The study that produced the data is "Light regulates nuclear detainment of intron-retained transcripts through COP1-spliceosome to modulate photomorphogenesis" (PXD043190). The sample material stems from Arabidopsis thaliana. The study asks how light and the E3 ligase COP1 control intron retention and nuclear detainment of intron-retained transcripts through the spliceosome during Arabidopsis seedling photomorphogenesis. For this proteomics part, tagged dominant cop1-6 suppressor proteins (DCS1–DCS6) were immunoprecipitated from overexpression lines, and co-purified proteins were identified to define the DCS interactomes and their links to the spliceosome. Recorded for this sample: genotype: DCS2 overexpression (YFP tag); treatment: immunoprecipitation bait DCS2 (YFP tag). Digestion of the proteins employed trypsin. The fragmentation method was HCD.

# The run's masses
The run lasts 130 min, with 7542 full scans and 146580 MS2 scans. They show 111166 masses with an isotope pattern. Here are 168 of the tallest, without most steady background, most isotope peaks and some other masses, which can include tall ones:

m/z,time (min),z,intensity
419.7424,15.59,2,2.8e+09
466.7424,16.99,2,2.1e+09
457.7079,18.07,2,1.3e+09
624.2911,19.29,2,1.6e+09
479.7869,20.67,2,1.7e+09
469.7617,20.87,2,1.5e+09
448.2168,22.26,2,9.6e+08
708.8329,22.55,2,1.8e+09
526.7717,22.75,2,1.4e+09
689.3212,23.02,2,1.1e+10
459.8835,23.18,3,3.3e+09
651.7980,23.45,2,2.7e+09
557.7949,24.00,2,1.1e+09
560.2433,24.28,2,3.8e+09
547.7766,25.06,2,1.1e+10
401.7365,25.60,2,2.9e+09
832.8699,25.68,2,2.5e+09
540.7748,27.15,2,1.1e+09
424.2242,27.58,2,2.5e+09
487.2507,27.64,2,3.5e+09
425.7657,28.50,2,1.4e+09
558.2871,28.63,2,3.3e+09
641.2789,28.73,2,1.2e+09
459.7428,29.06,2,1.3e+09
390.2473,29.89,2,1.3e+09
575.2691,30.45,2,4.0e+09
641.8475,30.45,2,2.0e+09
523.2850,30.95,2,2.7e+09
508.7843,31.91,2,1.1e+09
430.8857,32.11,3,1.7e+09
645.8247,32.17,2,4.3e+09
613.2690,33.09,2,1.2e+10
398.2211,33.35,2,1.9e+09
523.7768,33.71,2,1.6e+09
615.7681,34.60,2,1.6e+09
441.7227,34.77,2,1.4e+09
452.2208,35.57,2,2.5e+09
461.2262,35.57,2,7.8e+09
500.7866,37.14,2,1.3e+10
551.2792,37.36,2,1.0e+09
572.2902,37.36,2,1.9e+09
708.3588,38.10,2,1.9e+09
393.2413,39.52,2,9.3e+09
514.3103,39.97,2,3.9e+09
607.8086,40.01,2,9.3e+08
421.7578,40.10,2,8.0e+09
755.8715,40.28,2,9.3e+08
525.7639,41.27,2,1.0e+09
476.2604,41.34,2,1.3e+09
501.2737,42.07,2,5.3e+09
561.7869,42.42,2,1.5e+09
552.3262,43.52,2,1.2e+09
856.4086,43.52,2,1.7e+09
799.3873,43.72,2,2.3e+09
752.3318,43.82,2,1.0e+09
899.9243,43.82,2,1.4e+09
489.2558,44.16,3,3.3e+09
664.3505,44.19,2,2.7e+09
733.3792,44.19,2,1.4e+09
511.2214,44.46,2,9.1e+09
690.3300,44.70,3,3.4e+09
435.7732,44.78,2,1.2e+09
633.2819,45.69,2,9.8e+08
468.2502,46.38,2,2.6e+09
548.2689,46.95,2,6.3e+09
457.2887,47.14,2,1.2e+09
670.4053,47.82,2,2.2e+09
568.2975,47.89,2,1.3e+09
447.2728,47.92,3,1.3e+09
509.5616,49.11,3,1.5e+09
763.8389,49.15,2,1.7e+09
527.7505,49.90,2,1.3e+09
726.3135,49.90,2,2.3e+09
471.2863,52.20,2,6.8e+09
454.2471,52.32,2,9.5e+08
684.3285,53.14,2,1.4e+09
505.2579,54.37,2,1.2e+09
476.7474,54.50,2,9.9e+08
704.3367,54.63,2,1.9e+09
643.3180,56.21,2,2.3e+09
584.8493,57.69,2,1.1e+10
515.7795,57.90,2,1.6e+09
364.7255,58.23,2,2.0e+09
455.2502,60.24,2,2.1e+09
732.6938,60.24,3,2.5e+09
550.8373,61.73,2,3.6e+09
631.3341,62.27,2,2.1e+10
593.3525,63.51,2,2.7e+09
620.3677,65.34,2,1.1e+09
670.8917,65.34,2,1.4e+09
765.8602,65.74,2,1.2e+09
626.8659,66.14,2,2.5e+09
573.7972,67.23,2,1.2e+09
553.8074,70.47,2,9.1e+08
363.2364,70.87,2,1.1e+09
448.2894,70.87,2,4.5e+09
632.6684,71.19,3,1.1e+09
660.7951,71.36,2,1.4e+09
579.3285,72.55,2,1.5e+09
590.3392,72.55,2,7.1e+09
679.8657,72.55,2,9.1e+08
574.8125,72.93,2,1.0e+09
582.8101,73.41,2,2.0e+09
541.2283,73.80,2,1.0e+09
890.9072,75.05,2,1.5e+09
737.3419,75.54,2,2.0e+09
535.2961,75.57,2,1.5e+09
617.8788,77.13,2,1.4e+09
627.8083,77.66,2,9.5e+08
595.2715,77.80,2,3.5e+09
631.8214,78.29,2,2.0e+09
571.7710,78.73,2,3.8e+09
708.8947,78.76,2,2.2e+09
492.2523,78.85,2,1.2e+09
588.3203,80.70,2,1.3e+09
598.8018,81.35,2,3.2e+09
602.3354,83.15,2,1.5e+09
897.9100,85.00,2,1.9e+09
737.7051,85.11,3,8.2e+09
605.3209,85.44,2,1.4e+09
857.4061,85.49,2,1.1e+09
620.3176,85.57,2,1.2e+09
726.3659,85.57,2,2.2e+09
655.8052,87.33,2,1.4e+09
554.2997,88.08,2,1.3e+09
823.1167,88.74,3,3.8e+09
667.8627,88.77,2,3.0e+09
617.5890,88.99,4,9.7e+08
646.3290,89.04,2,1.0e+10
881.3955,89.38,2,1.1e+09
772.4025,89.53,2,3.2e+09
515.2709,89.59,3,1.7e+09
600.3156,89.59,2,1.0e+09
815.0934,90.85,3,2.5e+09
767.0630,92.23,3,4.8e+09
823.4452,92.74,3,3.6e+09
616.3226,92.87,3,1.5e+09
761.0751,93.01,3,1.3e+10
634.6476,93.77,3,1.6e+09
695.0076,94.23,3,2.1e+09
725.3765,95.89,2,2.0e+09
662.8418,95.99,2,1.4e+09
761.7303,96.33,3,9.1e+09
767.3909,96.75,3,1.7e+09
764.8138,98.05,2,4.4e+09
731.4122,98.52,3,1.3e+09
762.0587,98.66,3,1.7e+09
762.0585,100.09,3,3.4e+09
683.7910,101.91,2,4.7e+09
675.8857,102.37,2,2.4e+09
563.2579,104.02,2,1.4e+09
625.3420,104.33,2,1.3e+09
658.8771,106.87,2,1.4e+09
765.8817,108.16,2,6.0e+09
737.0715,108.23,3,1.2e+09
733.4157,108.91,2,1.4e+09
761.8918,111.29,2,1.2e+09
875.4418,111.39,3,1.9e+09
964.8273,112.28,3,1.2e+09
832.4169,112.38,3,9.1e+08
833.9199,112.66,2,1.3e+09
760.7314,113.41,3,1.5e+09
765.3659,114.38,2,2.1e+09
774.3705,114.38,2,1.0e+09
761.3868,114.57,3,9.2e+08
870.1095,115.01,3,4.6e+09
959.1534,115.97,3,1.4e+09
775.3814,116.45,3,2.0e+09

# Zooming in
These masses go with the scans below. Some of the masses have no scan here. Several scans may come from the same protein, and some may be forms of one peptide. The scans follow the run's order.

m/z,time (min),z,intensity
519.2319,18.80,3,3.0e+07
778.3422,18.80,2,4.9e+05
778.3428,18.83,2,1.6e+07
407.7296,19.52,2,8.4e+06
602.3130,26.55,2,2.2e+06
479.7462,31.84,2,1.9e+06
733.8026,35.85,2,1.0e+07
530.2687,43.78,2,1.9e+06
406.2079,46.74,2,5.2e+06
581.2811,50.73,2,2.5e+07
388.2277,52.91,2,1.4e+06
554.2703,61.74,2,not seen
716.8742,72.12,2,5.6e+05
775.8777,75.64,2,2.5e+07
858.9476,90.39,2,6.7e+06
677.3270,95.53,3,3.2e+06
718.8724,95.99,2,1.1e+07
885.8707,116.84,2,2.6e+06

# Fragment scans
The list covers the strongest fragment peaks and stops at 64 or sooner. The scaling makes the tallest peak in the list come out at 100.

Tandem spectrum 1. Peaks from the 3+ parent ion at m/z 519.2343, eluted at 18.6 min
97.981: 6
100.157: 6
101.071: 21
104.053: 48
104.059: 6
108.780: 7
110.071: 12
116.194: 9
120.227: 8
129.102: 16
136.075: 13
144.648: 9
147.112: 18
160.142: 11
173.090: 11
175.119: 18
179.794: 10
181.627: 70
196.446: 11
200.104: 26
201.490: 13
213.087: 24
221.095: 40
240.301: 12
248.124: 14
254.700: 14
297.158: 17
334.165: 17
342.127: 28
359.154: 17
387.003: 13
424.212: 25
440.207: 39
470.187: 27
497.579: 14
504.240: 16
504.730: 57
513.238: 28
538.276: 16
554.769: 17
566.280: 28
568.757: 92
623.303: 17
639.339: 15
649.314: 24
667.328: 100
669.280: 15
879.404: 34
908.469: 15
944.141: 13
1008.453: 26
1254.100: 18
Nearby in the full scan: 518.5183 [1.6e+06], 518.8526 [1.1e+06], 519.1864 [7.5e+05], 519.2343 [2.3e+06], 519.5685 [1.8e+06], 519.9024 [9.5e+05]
Assigned peaks:
b6	667.328
b10^2	568.757
b9^2	504.730
immonium M	104.053
y2	221.095
b8^2	440.207
b8	879.404
int PDE	342.127
b5	566.280
parent-H2O^3	513.238
int PDEQ	470.187
b9	1008.453
int QA	200.104
int PD	213.087
b6-H2O	649.314
immonium Q	101.071
b6^2	334.165
int PDEQAQ	669.280
b4^2	248.124
immonium H	110.071
int AT	173.090
Sequences that fit: {"RHNSATPDEQAQMA": "99%"}
Source protein: Glycine dehydrogenase (decarboxylating) 2, mitochondrial (GLDP2, O80988)

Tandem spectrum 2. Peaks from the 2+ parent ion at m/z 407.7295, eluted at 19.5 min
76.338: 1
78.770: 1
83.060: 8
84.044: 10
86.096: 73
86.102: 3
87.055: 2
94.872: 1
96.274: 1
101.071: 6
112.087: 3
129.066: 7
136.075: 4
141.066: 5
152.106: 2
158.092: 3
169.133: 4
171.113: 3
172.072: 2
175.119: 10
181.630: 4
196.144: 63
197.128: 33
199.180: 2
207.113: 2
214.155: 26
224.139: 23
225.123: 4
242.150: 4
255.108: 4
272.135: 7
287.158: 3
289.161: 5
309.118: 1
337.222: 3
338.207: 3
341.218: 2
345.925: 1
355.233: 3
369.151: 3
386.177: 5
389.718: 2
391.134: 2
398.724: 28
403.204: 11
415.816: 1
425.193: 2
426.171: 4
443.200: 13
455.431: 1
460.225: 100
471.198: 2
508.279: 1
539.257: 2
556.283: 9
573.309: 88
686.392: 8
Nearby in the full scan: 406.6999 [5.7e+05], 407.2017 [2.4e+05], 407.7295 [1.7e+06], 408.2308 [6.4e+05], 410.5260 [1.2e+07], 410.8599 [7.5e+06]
Assigned peaks:
y4	460.225
y5	573.309
immonium L/I	86.096
parent-H2O^2	398.724
a2	214.155
b2-H2O	224.139
y4-NH3	443.200
y1	175.119
immonium Q-NH3	84.044
y5-NH3	556.283
y6	686.392
y2-NH3	272.135
a1	101.071
y2	289.161
b2-NH3	225.123
b2	242.150
y5^2	287.158
b3-H2O	337.222
y1-NH3	158.092
b3-NH3	338.207
immonium R-NH3	112.087
b3	355.233
int NG	172.072
int LLN	341.218
immonium N	87.055
Sequences that fit: {"QLLNGNR": "65%", "LQLNGNR": "5%", "none of these": "30%"}

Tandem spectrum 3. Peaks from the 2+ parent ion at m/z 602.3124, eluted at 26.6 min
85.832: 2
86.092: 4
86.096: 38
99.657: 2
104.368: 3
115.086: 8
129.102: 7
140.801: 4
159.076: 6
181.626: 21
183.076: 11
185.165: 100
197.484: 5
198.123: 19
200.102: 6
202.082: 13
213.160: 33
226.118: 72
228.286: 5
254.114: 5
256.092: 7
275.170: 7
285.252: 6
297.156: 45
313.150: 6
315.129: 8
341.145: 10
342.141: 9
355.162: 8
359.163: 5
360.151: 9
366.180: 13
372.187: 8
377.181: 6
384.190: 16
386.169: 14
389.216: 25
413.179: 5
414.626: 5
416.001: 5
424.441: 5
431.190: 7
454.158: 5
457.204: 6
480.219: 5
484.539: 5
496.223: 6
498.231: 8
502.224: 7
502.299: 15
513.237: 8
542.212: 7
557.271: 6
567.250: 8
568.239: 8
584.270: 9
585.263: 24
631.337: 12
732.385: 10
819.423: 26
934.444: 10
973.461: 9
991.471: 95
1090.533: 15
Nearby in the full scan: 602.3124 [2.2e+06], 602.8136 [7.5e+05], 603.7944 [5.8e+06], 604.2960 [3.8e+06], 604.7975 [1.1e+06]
Assigned peaks:
a2	185.165
y9	991.471
immonium L/I	86.096
b2	213.160
y7	819.423
y3	389.216
y10	1090.533
y4	502.299
y5	631.337
y8	934.444
y6	732.385
y9-H2O	973.461
y3-NH3	372.187
y1-H2O	129.102
y2	275.170
Sequences that fit: {"IVGDSTEINQK": "99%"}
Source protein: Probable inactive shikimate kinase like 2, chloroplastic (SKL2, O82290)

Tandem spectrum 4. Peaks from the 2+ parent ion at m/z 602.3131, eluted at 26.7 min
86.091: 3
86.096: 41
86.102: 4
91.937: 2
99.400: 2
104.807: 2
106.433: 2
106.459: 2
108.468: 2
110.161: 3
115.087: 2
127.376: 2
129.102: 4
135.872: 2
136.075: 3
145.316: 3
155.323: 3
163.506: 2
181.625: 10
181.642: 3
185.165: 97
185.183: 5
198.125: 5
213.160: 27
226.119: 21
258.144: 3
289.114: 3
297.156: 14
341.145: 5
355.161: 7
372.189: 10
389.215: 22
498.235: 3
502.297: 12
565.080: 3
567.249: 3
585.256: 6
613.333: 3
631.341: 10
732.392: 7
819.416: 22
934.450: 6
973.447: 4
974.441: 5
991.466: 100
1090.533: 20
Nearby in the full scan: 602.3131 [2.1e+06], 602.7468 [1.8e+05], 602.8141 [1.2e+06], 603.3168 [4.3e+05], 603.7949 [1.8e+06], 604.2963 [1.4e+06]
The same precursor as scan 3 and at about the same time. The peaks in common include scan 3's y3, y4, y5, y6, y7, y8, y9 and y10.
Assigned peaks:
y9	991.466
a2	185.165
immonium L/I	86.096
b2	213.160
y7	819.416
y3	389.215
y10	1090.533
y4	502.297
y5	631.341
y3-NH3	372.189
y6	732.392
y8	934.450
y9-NH3	974.441
y9-H2O	973.447
y1-H2O	129.102
y5-H2O	613.333
y2-NH3	258.144
Sequences that fit: {"IVGDSTEINQK": "99%"}
Source protein: Probable inactive shikimate kinase like 2, chloroplastic (SKL2, O82290)

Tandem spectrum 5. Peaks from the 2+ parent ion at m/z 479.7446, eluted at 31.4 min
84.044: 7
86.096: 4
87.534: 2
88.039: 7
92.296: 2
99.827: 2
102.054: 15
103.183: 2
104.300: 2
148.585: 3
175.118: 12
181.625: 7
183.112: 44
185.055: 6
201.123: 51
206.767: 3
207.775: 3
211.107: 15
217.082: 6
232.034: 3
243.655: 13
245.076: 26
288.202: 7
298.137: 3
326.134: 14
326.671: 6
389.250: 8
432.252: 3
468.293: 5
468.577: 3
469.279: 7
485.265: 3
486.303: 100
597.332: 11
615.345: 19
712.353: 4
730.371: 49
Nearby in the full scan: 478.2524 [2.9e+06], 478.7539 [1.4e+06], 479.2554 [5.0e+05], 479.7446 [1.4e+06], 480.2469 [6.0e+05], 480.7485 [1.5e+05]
Assigned peaks:
y4	486.303
a2	201.123
y6	730.371
int DE	245.076
y5	615.345
a1	102.054
b2-H2O	211.107
b3-H2O	326.134
y4^2	243.655
y1	175.118
y5-H2O	597.332
y3	389.250
y4-NH3	469.279
immonium D	88.039
y2	288.202
immonium E-H2O	84.044
int DE-CO	217.082
y4-H2O	468.293
immonium L/I	86.096
y6-H2O	712.353
Sequences that fit: {"EVDEPTLR": "99%"}
Source protein: Eukaryotic translation initiation factor 3 subunit L (Q8H152)

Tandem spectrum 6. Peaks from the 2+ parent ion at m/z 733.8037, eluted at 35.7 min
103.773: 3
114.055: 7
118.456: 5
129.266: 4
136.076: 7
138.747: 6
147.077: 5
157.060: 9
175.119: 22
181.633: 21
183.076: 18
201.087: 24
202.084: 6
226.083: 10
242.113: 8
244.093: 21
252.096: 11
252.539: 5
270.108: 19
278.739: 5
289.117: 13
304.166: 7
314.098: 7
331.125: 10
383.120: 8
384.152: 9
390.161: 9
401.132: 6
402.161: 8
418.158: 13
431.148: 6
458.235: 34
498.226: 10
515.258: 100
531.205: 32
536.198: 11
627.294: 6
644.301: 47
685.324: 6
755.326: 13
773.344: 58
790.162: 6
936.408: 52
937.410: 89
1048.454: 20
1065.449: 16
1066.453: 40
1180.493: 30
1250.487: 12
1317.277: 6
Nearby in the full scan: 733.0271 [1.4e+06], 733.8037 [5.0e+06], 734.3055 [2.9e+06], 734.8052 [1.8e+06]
Assigned peaks:
y5	515.258
y7	773.344
y8	936.408
y6	644.301
y4	458.235
b5	531.205
b2	201.087
y1	175.119
int NE	244.093
b3-H2O	270.108
b2-H2O	183.076
y9	1065.449
int SSN	289.117
int SSNE	418.158
y7-H2O	755.326
int NEYE	536.198
int SNE	331.125
y5-NH3	498.226
int NE-H2O	226.083
b4-H2O	384.152
b4	402.161
b1	114.055
immonium Y	136.076
int SN	202.084
Sequences that fit: {"(+42.01)-ASSNEYEEGPGER": "99%"}
Source protein: Eukaryotic translation initiation factor 3 subunit L (Q8H152)

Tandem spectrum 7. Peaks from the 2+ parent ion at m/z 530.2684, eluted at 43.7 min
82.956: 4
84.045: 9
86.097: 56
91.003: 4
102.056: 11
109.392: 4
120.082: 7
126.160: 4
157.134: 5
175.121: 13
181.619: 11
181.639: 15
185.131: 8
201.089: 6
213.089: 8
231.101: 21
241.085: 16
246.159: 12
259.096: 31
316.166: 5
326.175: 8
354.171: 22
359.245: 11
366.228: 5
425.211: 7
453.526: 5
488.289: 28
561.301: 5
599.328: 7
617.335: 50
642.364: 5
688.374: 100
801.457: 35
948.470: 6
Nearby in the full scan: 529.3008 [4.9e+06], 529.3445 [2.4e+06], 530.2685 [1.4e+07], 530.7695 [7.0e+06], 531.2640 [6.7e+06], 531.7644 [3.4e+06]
Assigned peaks:
y6	688.374
immonium L/I	86.097
y5	617.335
y7	801.457
b2	259.096
y4	488.289
b3-H2O	354.171
a2	231.101
b2-H2O	241.085
y1	175.121
y2	246.159
y3	359.245
a1	102.056
immonium E-H2O	84.045
int IA	185.131
b4-H2O	425.211
y5-H2O	599.328
int AE	201.089
int IA-CO	157.134
Sequences that fit: {"EEIAEEIAR": "99%"}
Source protein: Vacuolar-sorting protein BRO1 (BRO1, F4HXZ1)

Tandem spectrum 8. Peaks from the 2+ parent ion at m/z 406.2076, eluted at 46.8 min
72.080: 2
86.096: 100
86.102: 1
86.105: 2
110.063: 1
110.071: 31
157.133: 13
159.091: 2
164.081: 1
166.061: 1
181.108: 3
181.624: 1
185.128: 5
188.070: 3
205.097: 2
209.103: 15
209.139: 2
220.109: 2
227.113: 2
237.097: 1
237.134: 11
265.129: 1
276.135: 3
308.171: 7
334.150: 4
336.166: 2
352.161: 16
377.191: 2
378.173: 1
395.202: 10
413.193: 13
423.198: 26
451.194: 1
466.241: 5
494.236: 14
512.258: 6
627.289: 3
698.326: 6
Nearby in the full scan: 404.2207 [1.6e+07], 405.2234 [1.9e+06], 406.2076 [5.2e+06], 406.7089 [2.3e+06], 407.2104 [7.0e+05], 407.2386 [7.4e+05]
Assigned peaks:
immonium L/I	86.096
immonium H	110.071
int ADVH	423.198
int DVH	352.161
int HA	209.103
a2	157.133
y3	413.193
int VH	237.134
int VHA	308.171
y6	698.326
y4	512.258
b2	185.128
y5	627.289
y2	276.135
int HA-CO	181.108
int VH-CO	209.139
immonium W	159.091
y1	205.097
immonium V	72.080
Sequences that fit: {"IADVHAW": "95%"}
Source protein: Uncharacterized protein At3g61260 (At3g61260, Q9M2D8)

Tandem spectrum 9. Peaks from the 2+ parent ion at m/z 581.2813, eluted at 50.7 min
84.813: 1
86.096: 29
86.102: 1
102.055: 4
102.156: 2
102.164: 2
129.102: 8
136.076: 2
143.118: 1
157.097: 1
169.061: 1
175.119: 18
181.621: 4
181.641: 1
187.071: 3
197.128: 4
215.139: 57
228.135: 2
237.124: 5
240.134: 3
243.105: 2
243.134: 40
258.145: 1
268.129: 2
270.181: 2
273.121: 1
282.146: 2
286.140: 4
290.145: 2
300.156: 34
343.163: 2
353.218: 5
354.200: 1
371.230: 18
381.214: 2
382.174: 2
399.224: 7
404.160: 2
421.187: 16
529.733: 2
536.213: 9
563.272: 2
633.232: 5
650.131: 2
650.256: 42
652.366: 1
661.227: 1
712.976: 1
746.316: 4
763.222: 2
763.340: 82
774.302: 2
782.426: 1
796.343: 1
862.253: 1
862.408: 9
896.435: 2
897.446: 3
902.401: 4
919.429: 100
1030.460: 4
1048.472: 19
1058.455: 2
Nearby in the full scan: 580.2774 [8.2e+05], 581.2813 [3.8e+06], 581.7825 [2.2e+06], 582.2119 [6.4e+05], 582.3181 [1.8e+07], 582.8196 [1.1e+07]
Assigned peaks:
y8	919.429
y6	763.340
a2	215.139
y5	650.256
b2	243.134
b3	300.156
immonium L/I	86.096
y9	1048.472
y1	175.119
a4	371.230
y3	421.187
y4	536.213
y7	862.408
int GV-CO	129.102
b4	399.224
y5-NH3	633.232
y9-H2O	1030.460
int EGV	286.140
immonium E	102.055
y8-NH3	902.401
y6-NH3	746.316
int EG	187.071
int IN	228.135
y6^2	382.174
int GVI	270.181
int IND	343.163
y3-NH3	404.160
y2	290.145
int EGV-H2O	268.129
b4-H2O	381.214
b3-H2O	282.146
int GV	157.097
int EG-H2O	169.061
y2-NH3	273.121
Sequences that fit: {"LEGVINDMDR": "99%"}
Source protein: Eukaryotic translation initiation factor 3 subunit L (Q8H152)

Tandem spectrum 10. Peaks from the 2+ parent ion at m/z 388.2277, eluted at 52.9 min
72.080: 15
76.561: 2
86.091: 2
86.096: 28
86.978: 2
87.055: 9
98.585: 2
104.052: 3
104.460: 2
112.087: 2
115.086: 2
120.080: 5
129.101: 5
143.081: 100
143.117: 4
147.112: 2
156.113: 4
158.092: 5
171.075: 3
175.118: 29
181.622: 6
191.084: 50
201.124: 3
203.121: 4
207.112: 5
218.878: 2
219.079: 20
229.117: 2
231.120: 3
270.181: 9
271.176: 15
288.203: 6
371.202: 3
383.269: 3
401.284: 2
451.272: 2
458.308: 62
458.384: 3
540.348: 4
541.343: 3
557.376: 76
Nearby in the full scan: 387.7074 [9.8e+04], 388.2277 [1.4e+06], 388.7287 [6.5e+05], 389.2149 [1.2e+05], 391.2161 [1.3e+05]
Assigned peaks:
y5	557.376
y4	458.308
a2	191.084
y1	175.118
immonium L/I	86.096
b2	219.079
y2-NH3	271.176
immonium V	72.080
int VGL	270.181
y2	288.203
y1-NH3	158.092
y5-NH3	540.348
immonium M	104.052
y3	401.284
immonium R-NH3	112.087
Sequences that fit: {"SMVGLLR": "99%"}
Source protein: Eukaryotic translation initiation factor 3 subunit L (Q8H152)

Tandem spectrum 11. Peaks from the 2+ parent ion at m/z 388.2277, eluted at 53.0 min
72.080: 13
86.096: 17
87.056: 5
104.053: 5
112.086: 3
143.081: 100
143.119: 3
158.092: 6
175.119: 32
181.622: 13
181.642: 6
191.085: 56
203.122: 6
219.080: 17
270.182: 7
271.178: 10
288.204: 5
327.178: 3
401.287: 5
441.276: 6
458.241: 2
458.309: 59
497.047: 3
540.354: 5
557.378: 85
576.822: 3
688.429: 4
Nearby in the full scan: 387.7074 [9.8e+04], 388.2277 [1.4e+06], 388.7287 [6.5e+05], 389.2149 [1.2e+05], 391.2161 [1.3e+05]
Same precursor as scan 10 and at about the same time. The peaks in common include scan 10's b2, y1, y2, y3, y4 and y5.
Assigned peaks:
y5	557.378
y4	458.309
a2	191.085
y1	175.119
b2	219.080
immonium L/I	86.096
immonium V	72.080
y2-NH3	271.178
int VGL	270.182
y4-NH3	441.276
y1-NH3	158.092
y3	401.287
immonium M	104.053
y2	288.204
y5-NH3	540.354
immonium R-NH3	112.086
Sequences that fit: {"SMVGLLR": "99%"}
Source protein: Eukaryotic translation initiation factor 3 subunit L (Q8H152)

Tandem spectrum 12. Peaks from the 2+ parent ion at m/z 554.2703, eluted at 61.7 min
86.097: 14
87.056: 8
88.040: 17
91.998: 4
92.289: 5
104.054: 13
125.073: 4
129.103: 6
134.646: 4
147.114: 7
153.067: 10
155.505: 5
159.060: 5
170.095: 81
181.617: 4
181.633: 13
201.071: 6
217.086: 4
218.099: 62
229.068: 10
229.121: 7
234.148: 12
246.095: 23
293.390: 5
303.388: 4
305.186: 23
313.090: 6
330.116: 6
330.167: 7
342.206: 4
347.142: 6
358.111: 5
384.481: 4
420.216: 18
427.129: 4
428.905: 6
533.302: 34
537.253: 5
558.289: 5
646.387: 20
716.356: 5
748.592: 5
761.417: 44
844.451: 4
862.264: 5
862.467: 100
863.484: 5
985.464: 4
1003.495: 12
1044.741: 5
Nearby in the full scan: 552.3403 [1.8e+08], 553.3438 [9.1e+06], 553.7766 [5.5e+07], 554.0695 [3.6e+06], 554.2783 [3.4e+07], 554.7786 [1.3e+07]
Assigned peaks:
y8	862.467
a2	218.099
y7	761.417
y5	533.302
y3	305.186
b2	246.095
y6	646.387
y4	420.216
immonium D	88.040
immonium L/I	86.097
immonium M	104.054
y2	234.148
b2-NH3	229.068
a1	87.056
y1	147.114
int DI	229.121
y1-H2O	129.103
b3-NH3	330.116
b3	347.142
y8-H2O	844.451
int DIL	342.206
int TD	217.086
Sequences that fit: {"NMTDILDASK": "99%"}
Source protein: Vacuolar-sorting protein BRO1 (BRO1, F4HXZ1)

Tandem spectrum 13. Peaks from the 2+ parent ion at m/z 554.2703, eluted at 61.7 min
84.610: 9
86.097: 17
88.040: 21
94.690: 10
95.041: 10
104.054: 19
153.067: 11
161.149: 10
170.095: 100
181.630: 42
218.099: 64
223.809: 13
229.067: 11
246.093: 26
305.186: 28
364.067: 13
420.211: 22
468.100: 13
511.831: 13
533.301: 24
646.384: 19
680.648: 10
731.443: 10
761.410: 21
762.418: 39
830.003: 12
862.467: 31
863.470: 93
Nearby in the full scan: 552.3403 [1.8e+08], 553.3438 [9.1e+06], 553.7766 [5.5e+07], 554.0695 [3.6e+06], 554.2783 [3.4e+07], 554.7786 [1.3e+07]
Same precursor as scan 12 and at about the same time. The peaks in common include scan 12's b2, y3, y4, y5, y6, y7 and y8.
Assigned peaks:
a2	218.099
y8	862.467
y3	305.186
b2	246.093
y5	533.301
y4	420.211
immonium D	88.040
y7	761.410
y6	646.384
immonium M	104.054
immonium L/I	86.097
b2-NH3	229.067
Sequences that fit: {"NMTDILDASK": "99%"}
Source protein: Vacuolar-sorting protein BRO1 (BRO1, F4HXZ1)

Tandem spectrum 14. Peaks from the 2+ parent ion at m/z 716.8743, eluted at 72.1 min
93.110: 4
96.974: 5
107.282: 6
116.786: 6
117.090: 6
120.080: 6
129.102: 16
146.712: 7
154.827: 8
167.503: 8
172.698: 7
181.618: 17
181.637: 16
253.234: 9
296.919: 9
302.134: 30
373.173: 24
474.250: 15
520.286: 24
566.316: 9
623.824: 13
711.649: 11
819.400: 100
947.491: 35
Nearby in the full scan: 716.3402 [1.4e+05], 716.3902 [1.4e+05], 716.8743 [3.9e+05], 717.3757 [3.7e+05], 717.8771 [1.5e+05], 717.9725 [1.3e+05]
Assigned peaks:
y7	819.400
y8	947.491
b3	302.134
b4	373.173
y4	520.286
y8^2	474.250
y11^2	623.824
y10^2	566.316
immonium F	120.080
Sequences that fit: {"SVDALKPSDTFPR": "99%"}
Source protein: Glycine dehydrogenase (decarboxylating) 2, mitochondrial (GLDP2, O80988)

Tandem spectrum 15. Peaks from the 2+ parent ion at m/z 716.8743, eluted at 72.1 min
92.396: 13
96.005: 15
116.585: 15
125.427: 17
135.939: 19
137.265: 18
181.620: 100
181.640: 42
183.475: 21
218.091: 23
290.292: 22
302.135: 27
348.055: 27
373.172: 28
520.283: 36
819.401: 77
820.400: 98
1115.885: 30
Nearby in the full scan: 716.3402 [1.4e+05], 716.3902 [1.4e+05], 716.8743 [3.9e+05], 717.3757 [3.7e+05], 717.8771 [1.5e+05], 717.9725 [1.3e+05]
Same precursor as scan 14 and at about the same time. The peaks in common include that scan's b3, b4, y4 and y7.
Assigned peaks:
y7	819.401
y4	520.283
b4	373.172
b3	302.135
Sequences that fit: {"SVDALKPSDTFPR": "90%"}
Source protein: Glycine dehydrogenase (decarboxylating) 2, mitochondrial (GLDP2, O80988)

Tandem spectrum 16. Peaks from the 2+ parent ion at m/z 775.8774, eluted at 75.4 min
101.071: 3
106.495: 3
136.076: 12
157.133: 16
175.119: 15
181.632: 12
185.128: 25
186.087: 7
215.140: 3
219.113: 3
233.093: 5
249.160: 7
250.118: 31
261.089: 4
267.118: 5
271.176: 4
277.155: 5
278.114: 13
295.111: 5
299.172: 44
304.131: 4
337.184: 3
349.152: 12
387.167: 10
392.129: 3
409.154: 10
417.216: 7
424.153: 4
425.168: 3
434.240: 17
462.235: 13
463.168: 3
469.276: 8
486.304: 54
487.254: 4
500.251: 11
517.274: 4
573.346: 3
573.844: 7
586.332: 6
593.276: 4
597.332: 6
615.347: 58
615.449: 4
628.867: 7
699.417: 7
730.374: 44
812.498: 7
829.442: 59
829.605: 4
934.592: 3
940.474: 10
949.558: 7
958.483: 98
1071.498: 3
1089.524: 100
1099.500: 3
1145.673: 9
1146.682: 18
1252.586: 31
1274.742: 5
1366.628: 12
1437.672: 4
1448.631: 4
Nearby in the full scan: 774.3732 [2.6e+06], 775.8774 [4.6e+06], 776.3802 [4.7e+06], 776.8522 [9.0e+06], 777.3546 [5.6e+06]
Compared with scan 5, this peptide measures about 592.27 Da heavier. Recurring here: scan 5's y1, y4, y5 and y6.
Assigned peaks:
y9	1089.524
y8	958.483
y7	829.442
y5	615.347
y4	486.304
b3	299.172
y6	730.374
int NY-CO	250.118
y10	1252.586
b2	185.128
a4	434.240
a2	157.133
y1	175.119
int NY	278.114
b4	462.235
immonium Y	136.076
y11	1366.628
int ANY	349.152
int NYM	409.154
y8-H2O	940.474
y4-NH3	469.276
int AN	186.087
y5-H2O	597.332
int YM	295.111
int YM-CO	267.118
int ME	261.089
int YME	424.153
y12	1437.672
b5	593.276
a3	271.176
int TL	215.140
Sequences that fit: {"LANYMEVDEPTLR": "99%"}
Source protein: Eukaryotic translation initiation factor 3 subunit L (Q8H152)

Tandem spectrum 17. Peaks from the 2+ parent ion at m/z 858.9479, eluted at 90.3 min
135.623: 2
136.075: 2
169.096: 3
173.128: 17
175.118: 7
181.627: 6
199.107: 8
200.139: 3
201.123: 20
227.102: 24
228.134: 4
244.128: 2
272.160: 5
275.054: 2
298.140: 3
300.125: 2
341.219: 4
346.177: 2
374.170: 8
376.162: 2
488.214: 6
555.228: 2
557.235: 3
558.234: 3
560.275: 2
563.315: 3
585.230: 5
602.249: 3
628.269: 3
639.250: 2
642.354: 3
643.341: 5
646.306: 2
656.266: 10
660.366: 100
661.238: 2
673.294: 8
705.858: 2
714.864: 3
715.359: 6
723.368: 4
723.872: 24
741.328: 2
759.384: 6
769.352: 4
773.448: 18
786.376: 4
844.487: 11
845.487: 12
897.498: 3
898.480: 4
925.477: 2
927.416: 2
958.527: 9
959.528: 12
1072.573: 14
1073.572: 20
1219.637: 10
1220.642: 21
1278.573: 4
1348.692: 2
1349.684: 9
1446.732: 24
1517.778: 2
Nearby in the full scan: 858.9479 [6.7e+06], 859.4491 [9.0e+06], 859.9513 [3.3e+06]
Assigned peaks:
y6	660.366
int PE	227.102
b2	201.123
y7	773.448
a2	173.128
y10	1072.573
y8 M+1	845.487
y8	844.487
y11	1219.637
y9	958.527
int PEFNNA	673.294
int PE-CO	199.107
int PEF	374.170
y1	175.118
int PEFN	488.214
b3	272.160
y6-NH3	643.341
y13^2	723.368
int APE	298.140
y13-NH3^2	714.864
y6-H2O	642.354
y5	563.315
int AP	169.096
y12	1348.692
b9-NH3	927.416
int FNN	376.162
Sequences that fit: {"SLAPEFNNAIPSSLTR": "99%"}
Source protein: Glycine dehydrogenase (decarboxylating) 2, mitochondrial (GLDP2, O80988)

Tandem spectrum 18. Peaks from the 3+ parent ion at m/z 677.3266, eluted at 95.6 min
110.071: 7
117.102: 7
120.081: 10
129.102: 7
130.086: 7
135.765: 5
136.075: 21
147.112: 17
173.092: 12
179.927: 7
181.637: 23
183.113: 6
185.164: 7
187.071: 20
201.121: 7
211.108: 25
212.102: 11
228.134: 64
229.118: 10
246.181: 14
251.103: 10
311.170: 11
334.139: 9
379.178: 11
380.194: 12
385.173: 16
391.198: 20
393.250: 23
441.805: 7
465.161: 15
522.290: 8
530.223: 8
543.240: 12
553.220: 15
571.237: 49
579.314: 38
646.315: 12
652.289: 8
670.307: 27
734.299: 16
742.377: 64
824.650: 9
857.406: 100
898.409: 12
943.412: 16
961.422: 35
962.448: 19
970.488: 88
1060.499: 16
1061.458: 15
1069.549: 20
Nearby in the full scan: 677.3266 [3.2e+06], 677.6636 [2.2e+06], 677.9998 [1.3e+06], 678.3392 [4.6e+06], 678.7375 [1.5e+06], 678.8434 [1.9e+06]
Assigned peaks:
y7	857.406
y8	970.488
y6	742.377
b2	228.134
int PGTEGE	571.237
y5	579.314
b9	961.422
b2-NH3	211.108
y3	393.250
immonium Y	136.075
int EG	187.071
y9	1069.549
b3	391.198
y1	147.112
b9-H2O	943.412
int PGTE	385.173
b10	1060.499
int DYGE	465.161
y2	246.181
b6	646.315
immonium F	120.081
int EV	229.118
int GEF	334.139
y4	522.290
y1-NH3	130.086
y1-H2O	129.102
Sequences that fit: {"VQYPGTEGEVLDYGEFVK": "99%"}
Source protein: Glycine dehydrogenase (decarboxylating) 2, mitochondrial (GLDP2, O80988)

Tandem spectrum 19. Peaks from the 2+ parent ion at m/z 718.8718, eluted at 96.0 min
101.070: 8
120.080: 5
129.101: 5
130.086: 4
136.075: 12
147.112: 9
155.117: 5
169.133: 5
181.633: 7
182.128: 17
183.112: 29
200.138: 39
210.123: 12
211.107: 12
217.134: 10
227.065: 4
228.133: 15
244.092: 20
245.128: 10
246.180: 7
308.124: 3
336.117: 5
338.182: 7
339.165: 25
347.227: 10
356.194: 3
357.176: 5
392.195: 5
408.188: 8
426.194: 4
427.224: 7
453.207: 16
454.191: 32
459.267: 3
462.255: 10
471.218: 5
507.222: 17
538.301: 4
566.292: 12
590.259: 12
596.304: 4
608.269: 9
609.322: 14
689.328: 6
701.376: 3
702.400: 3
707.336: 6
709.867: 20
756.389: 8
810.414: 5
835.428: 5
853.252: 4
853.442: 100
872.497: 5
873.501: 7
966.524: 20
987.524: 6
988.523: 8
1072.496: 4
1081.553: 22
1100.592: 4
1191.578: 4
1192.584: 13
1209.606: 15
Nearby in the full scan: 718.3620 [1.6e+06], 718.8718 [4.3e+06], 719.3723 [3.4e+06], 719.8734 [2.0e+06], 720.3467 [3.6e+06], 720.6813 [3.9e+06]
Assigned peaks:
y7	853.442
a2	200.138
b4-NH3	454.191
b3-NH3	339.165
y9	1081.553
int QD	244.092
y8	966.524
parent-H2O^2	709.867
int PFFD	507.222
b4-H2O	453.207
y10	1209.606
b2	228.133
y5	609.322
y10-NH3	1192.584
b2-H2O	210.123
b2-NH3	211.107
b5-H2O	566.292
y3	347.227
int PF	245.128
y4	462.255
int PF-CO	217.134
y1	147.112
int PFFDT	608.269
a1	101.070
y6	756.389
b3-H2O	338.182
y7^2	427.224
y2	246.180
int PFFDTV	707.336
immonium F	120.080
y7-H2O	835.428
y1-H2O	129.101
int PFF	392.195
b4	471.218
int QDL	357.176
b7-H2O	810.414
b9-H2O	1072.496
y10-H2O^2	596.304
y1-NH3	130.086
b3	356.194
Sequences that fit: {"QVQDLPFFDTVK": "99%"}
Source protein: Glycine dehydrogenase (decarboxylating) 2, mitochondrial (GLDP2, O80988)

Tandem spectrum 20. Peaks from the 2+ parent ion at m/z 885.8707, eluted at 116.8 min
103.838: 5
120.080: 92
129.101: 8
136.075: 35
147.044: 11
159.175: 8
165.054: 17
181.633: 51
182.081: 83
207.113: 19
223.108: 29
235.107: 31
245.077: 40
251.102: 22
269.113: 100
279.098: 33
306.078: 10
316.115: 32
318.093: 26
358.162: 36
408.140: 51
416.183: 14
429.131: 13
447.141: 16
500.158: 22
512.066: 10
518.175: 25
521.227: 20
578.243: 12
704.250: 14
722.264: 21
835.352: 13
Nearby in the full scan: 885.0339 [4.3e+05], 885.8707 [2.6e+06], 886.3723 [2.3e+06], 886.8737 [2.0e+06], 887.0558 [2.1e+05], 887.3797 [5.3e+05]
Assigned peaks:
y2	269.113
immonium F	120.080
y1	182.081
int YDE	408.140
int DE	245.077
int DEL	358.162
immonium Y	136.075
int YD	279.098
int DEA	316.115
int FS	235.107
b3	318.093
b5	518.175
b5-H2O	500.158
y2-H2O	251.102
b7	722.264
int IYDE	521.227
int FS-CO	207.113
b4	447.141
b7-H2O	704.250
y3	416.183
b8	835.352
b4-H2O	429.131
Sequences that fit: {"SDDEAFGIYDELFSY": "99%"}
Source protein: Eukaryotic translation initiation factor 3 subunit L (Q8H152)

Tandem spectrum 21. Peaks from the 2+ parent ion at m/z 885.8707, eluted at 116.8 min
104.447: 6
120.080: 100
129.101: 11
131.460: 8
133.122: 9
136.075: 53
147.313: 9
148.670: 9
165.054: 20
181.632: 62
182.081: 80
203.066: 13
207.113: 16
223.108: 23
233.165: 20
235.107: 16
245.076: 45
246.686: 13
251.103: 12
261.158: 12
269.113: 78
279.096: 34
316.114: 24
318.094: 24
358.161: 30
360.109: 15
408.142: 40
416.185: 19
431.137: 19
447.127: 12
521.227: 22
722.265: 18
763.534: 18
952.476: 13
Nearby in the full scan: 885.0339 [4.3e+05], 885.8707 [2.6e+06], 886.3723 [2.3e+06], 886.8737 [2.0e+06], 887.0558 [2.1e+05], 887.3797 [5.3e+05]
The same precursor as scan 20 and at about the same time. The peaks in common include scan 20's b3, b7, y1, y2 and y3.
Assigned peaks:
immonium F	120.080
y1	182.081
y2	269.113
immonium Y	136.075
int DE	245.076
int YDE	408.142
int YD	279.096
int DEL	358.161
int DEA	316.114
b3	318.094
int IYDE	521.227
int LF-CO	233.165
y3	416.185
int DDEA	431.137
b7	722.265
int FS-CO	207.113
int FS	235.107
b2	203.066
y2-H2O	251.103
b4	447.127
int LF	261.158
Sequences that fit: {"SDDEAFGIYDELFSY": "99%"}
Source protein: Eukaryotic translation initiation factor 3 subunit L (Q8H152)

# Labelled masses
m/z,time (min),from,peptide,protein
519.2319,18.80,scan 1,RHNSATPDEQAQMA,GLDP2
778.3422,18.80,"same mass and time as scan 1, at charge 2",RHNSATPDEQAQMA,GLDP2
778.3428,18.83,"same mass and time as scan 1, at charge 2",RHNSATPDEQAQMA,GLDP2
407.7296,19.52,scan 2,QLLNGNR (uncertain),-
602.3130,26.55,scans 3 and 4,IVGDSTEINQK,SKL2
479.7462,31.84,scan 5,EVDEPTLR,Eukaryotic translation initiation factor 3 subunit L (Q8H152)
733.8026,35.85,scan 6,(+42.01)-ASSNEYEEGPGER,Eukaryotic translation initiation factor 3 subunit L (Q8H152)
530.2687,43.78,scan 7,EEIAEEIAR,BRO1
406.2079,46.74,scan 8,IADVHAW,At3g61260
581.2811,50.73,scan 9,LEGVINDMDR,Eukaryotic translation initiation factor 3 subunit L (Q8H152)
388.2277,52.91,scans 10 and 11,SMVGLLR,Eukaryotic translation initiation factor 3 subunit L (Q8H152)
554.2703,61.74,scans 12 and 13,NMTDILDASK,BRO1
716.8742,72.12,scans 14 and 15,SVDALKPSDTFPR,GLDP2
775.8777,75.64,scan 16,LANYMEVDEPTLR,Eukaryotic translation initiation factor 3 subunit L (Q8H152)
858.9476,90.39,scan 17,SLAPEFNNAIPSSLTR,GLDP2
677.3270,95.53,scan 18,VQYPGTEGEVLDYGEFVK,GLDP2
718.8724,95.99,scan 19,QVQDLPFFDTVK,GLDP2
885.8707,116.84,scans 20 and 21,SDDEAFGIYDELFSY,Eukaryotic translation initiation factor 3 subunit L (Q8H152)

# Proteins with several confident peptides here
- Scans 1, 14, 15, 17, 18 and 19: 5 peptides of Glycine dehydrogenase (decarboxylating) 2, mitochondrial (GLDP2, O80988). These scans cover residues 74-100, 290-307, 455-466 and 526-541 of its 1044 residues.
- Scans 5, 6, 9, 10, 11, 16, 20 and 21: 6 peptides of Eukaryotic translation initiation factor 3 subunit L (Q8H152). These scans cover residues 2-14, 226-232, 358-372, 433-445 and 501-510 of its 514 residues.
- Scans 7, 12 and 13: 2 peptides of Vacuolar-sorting protein BRO1 (BRO1, F4HXZ1). These scans cover residues 274-282 and 353-362 of its 846 residues.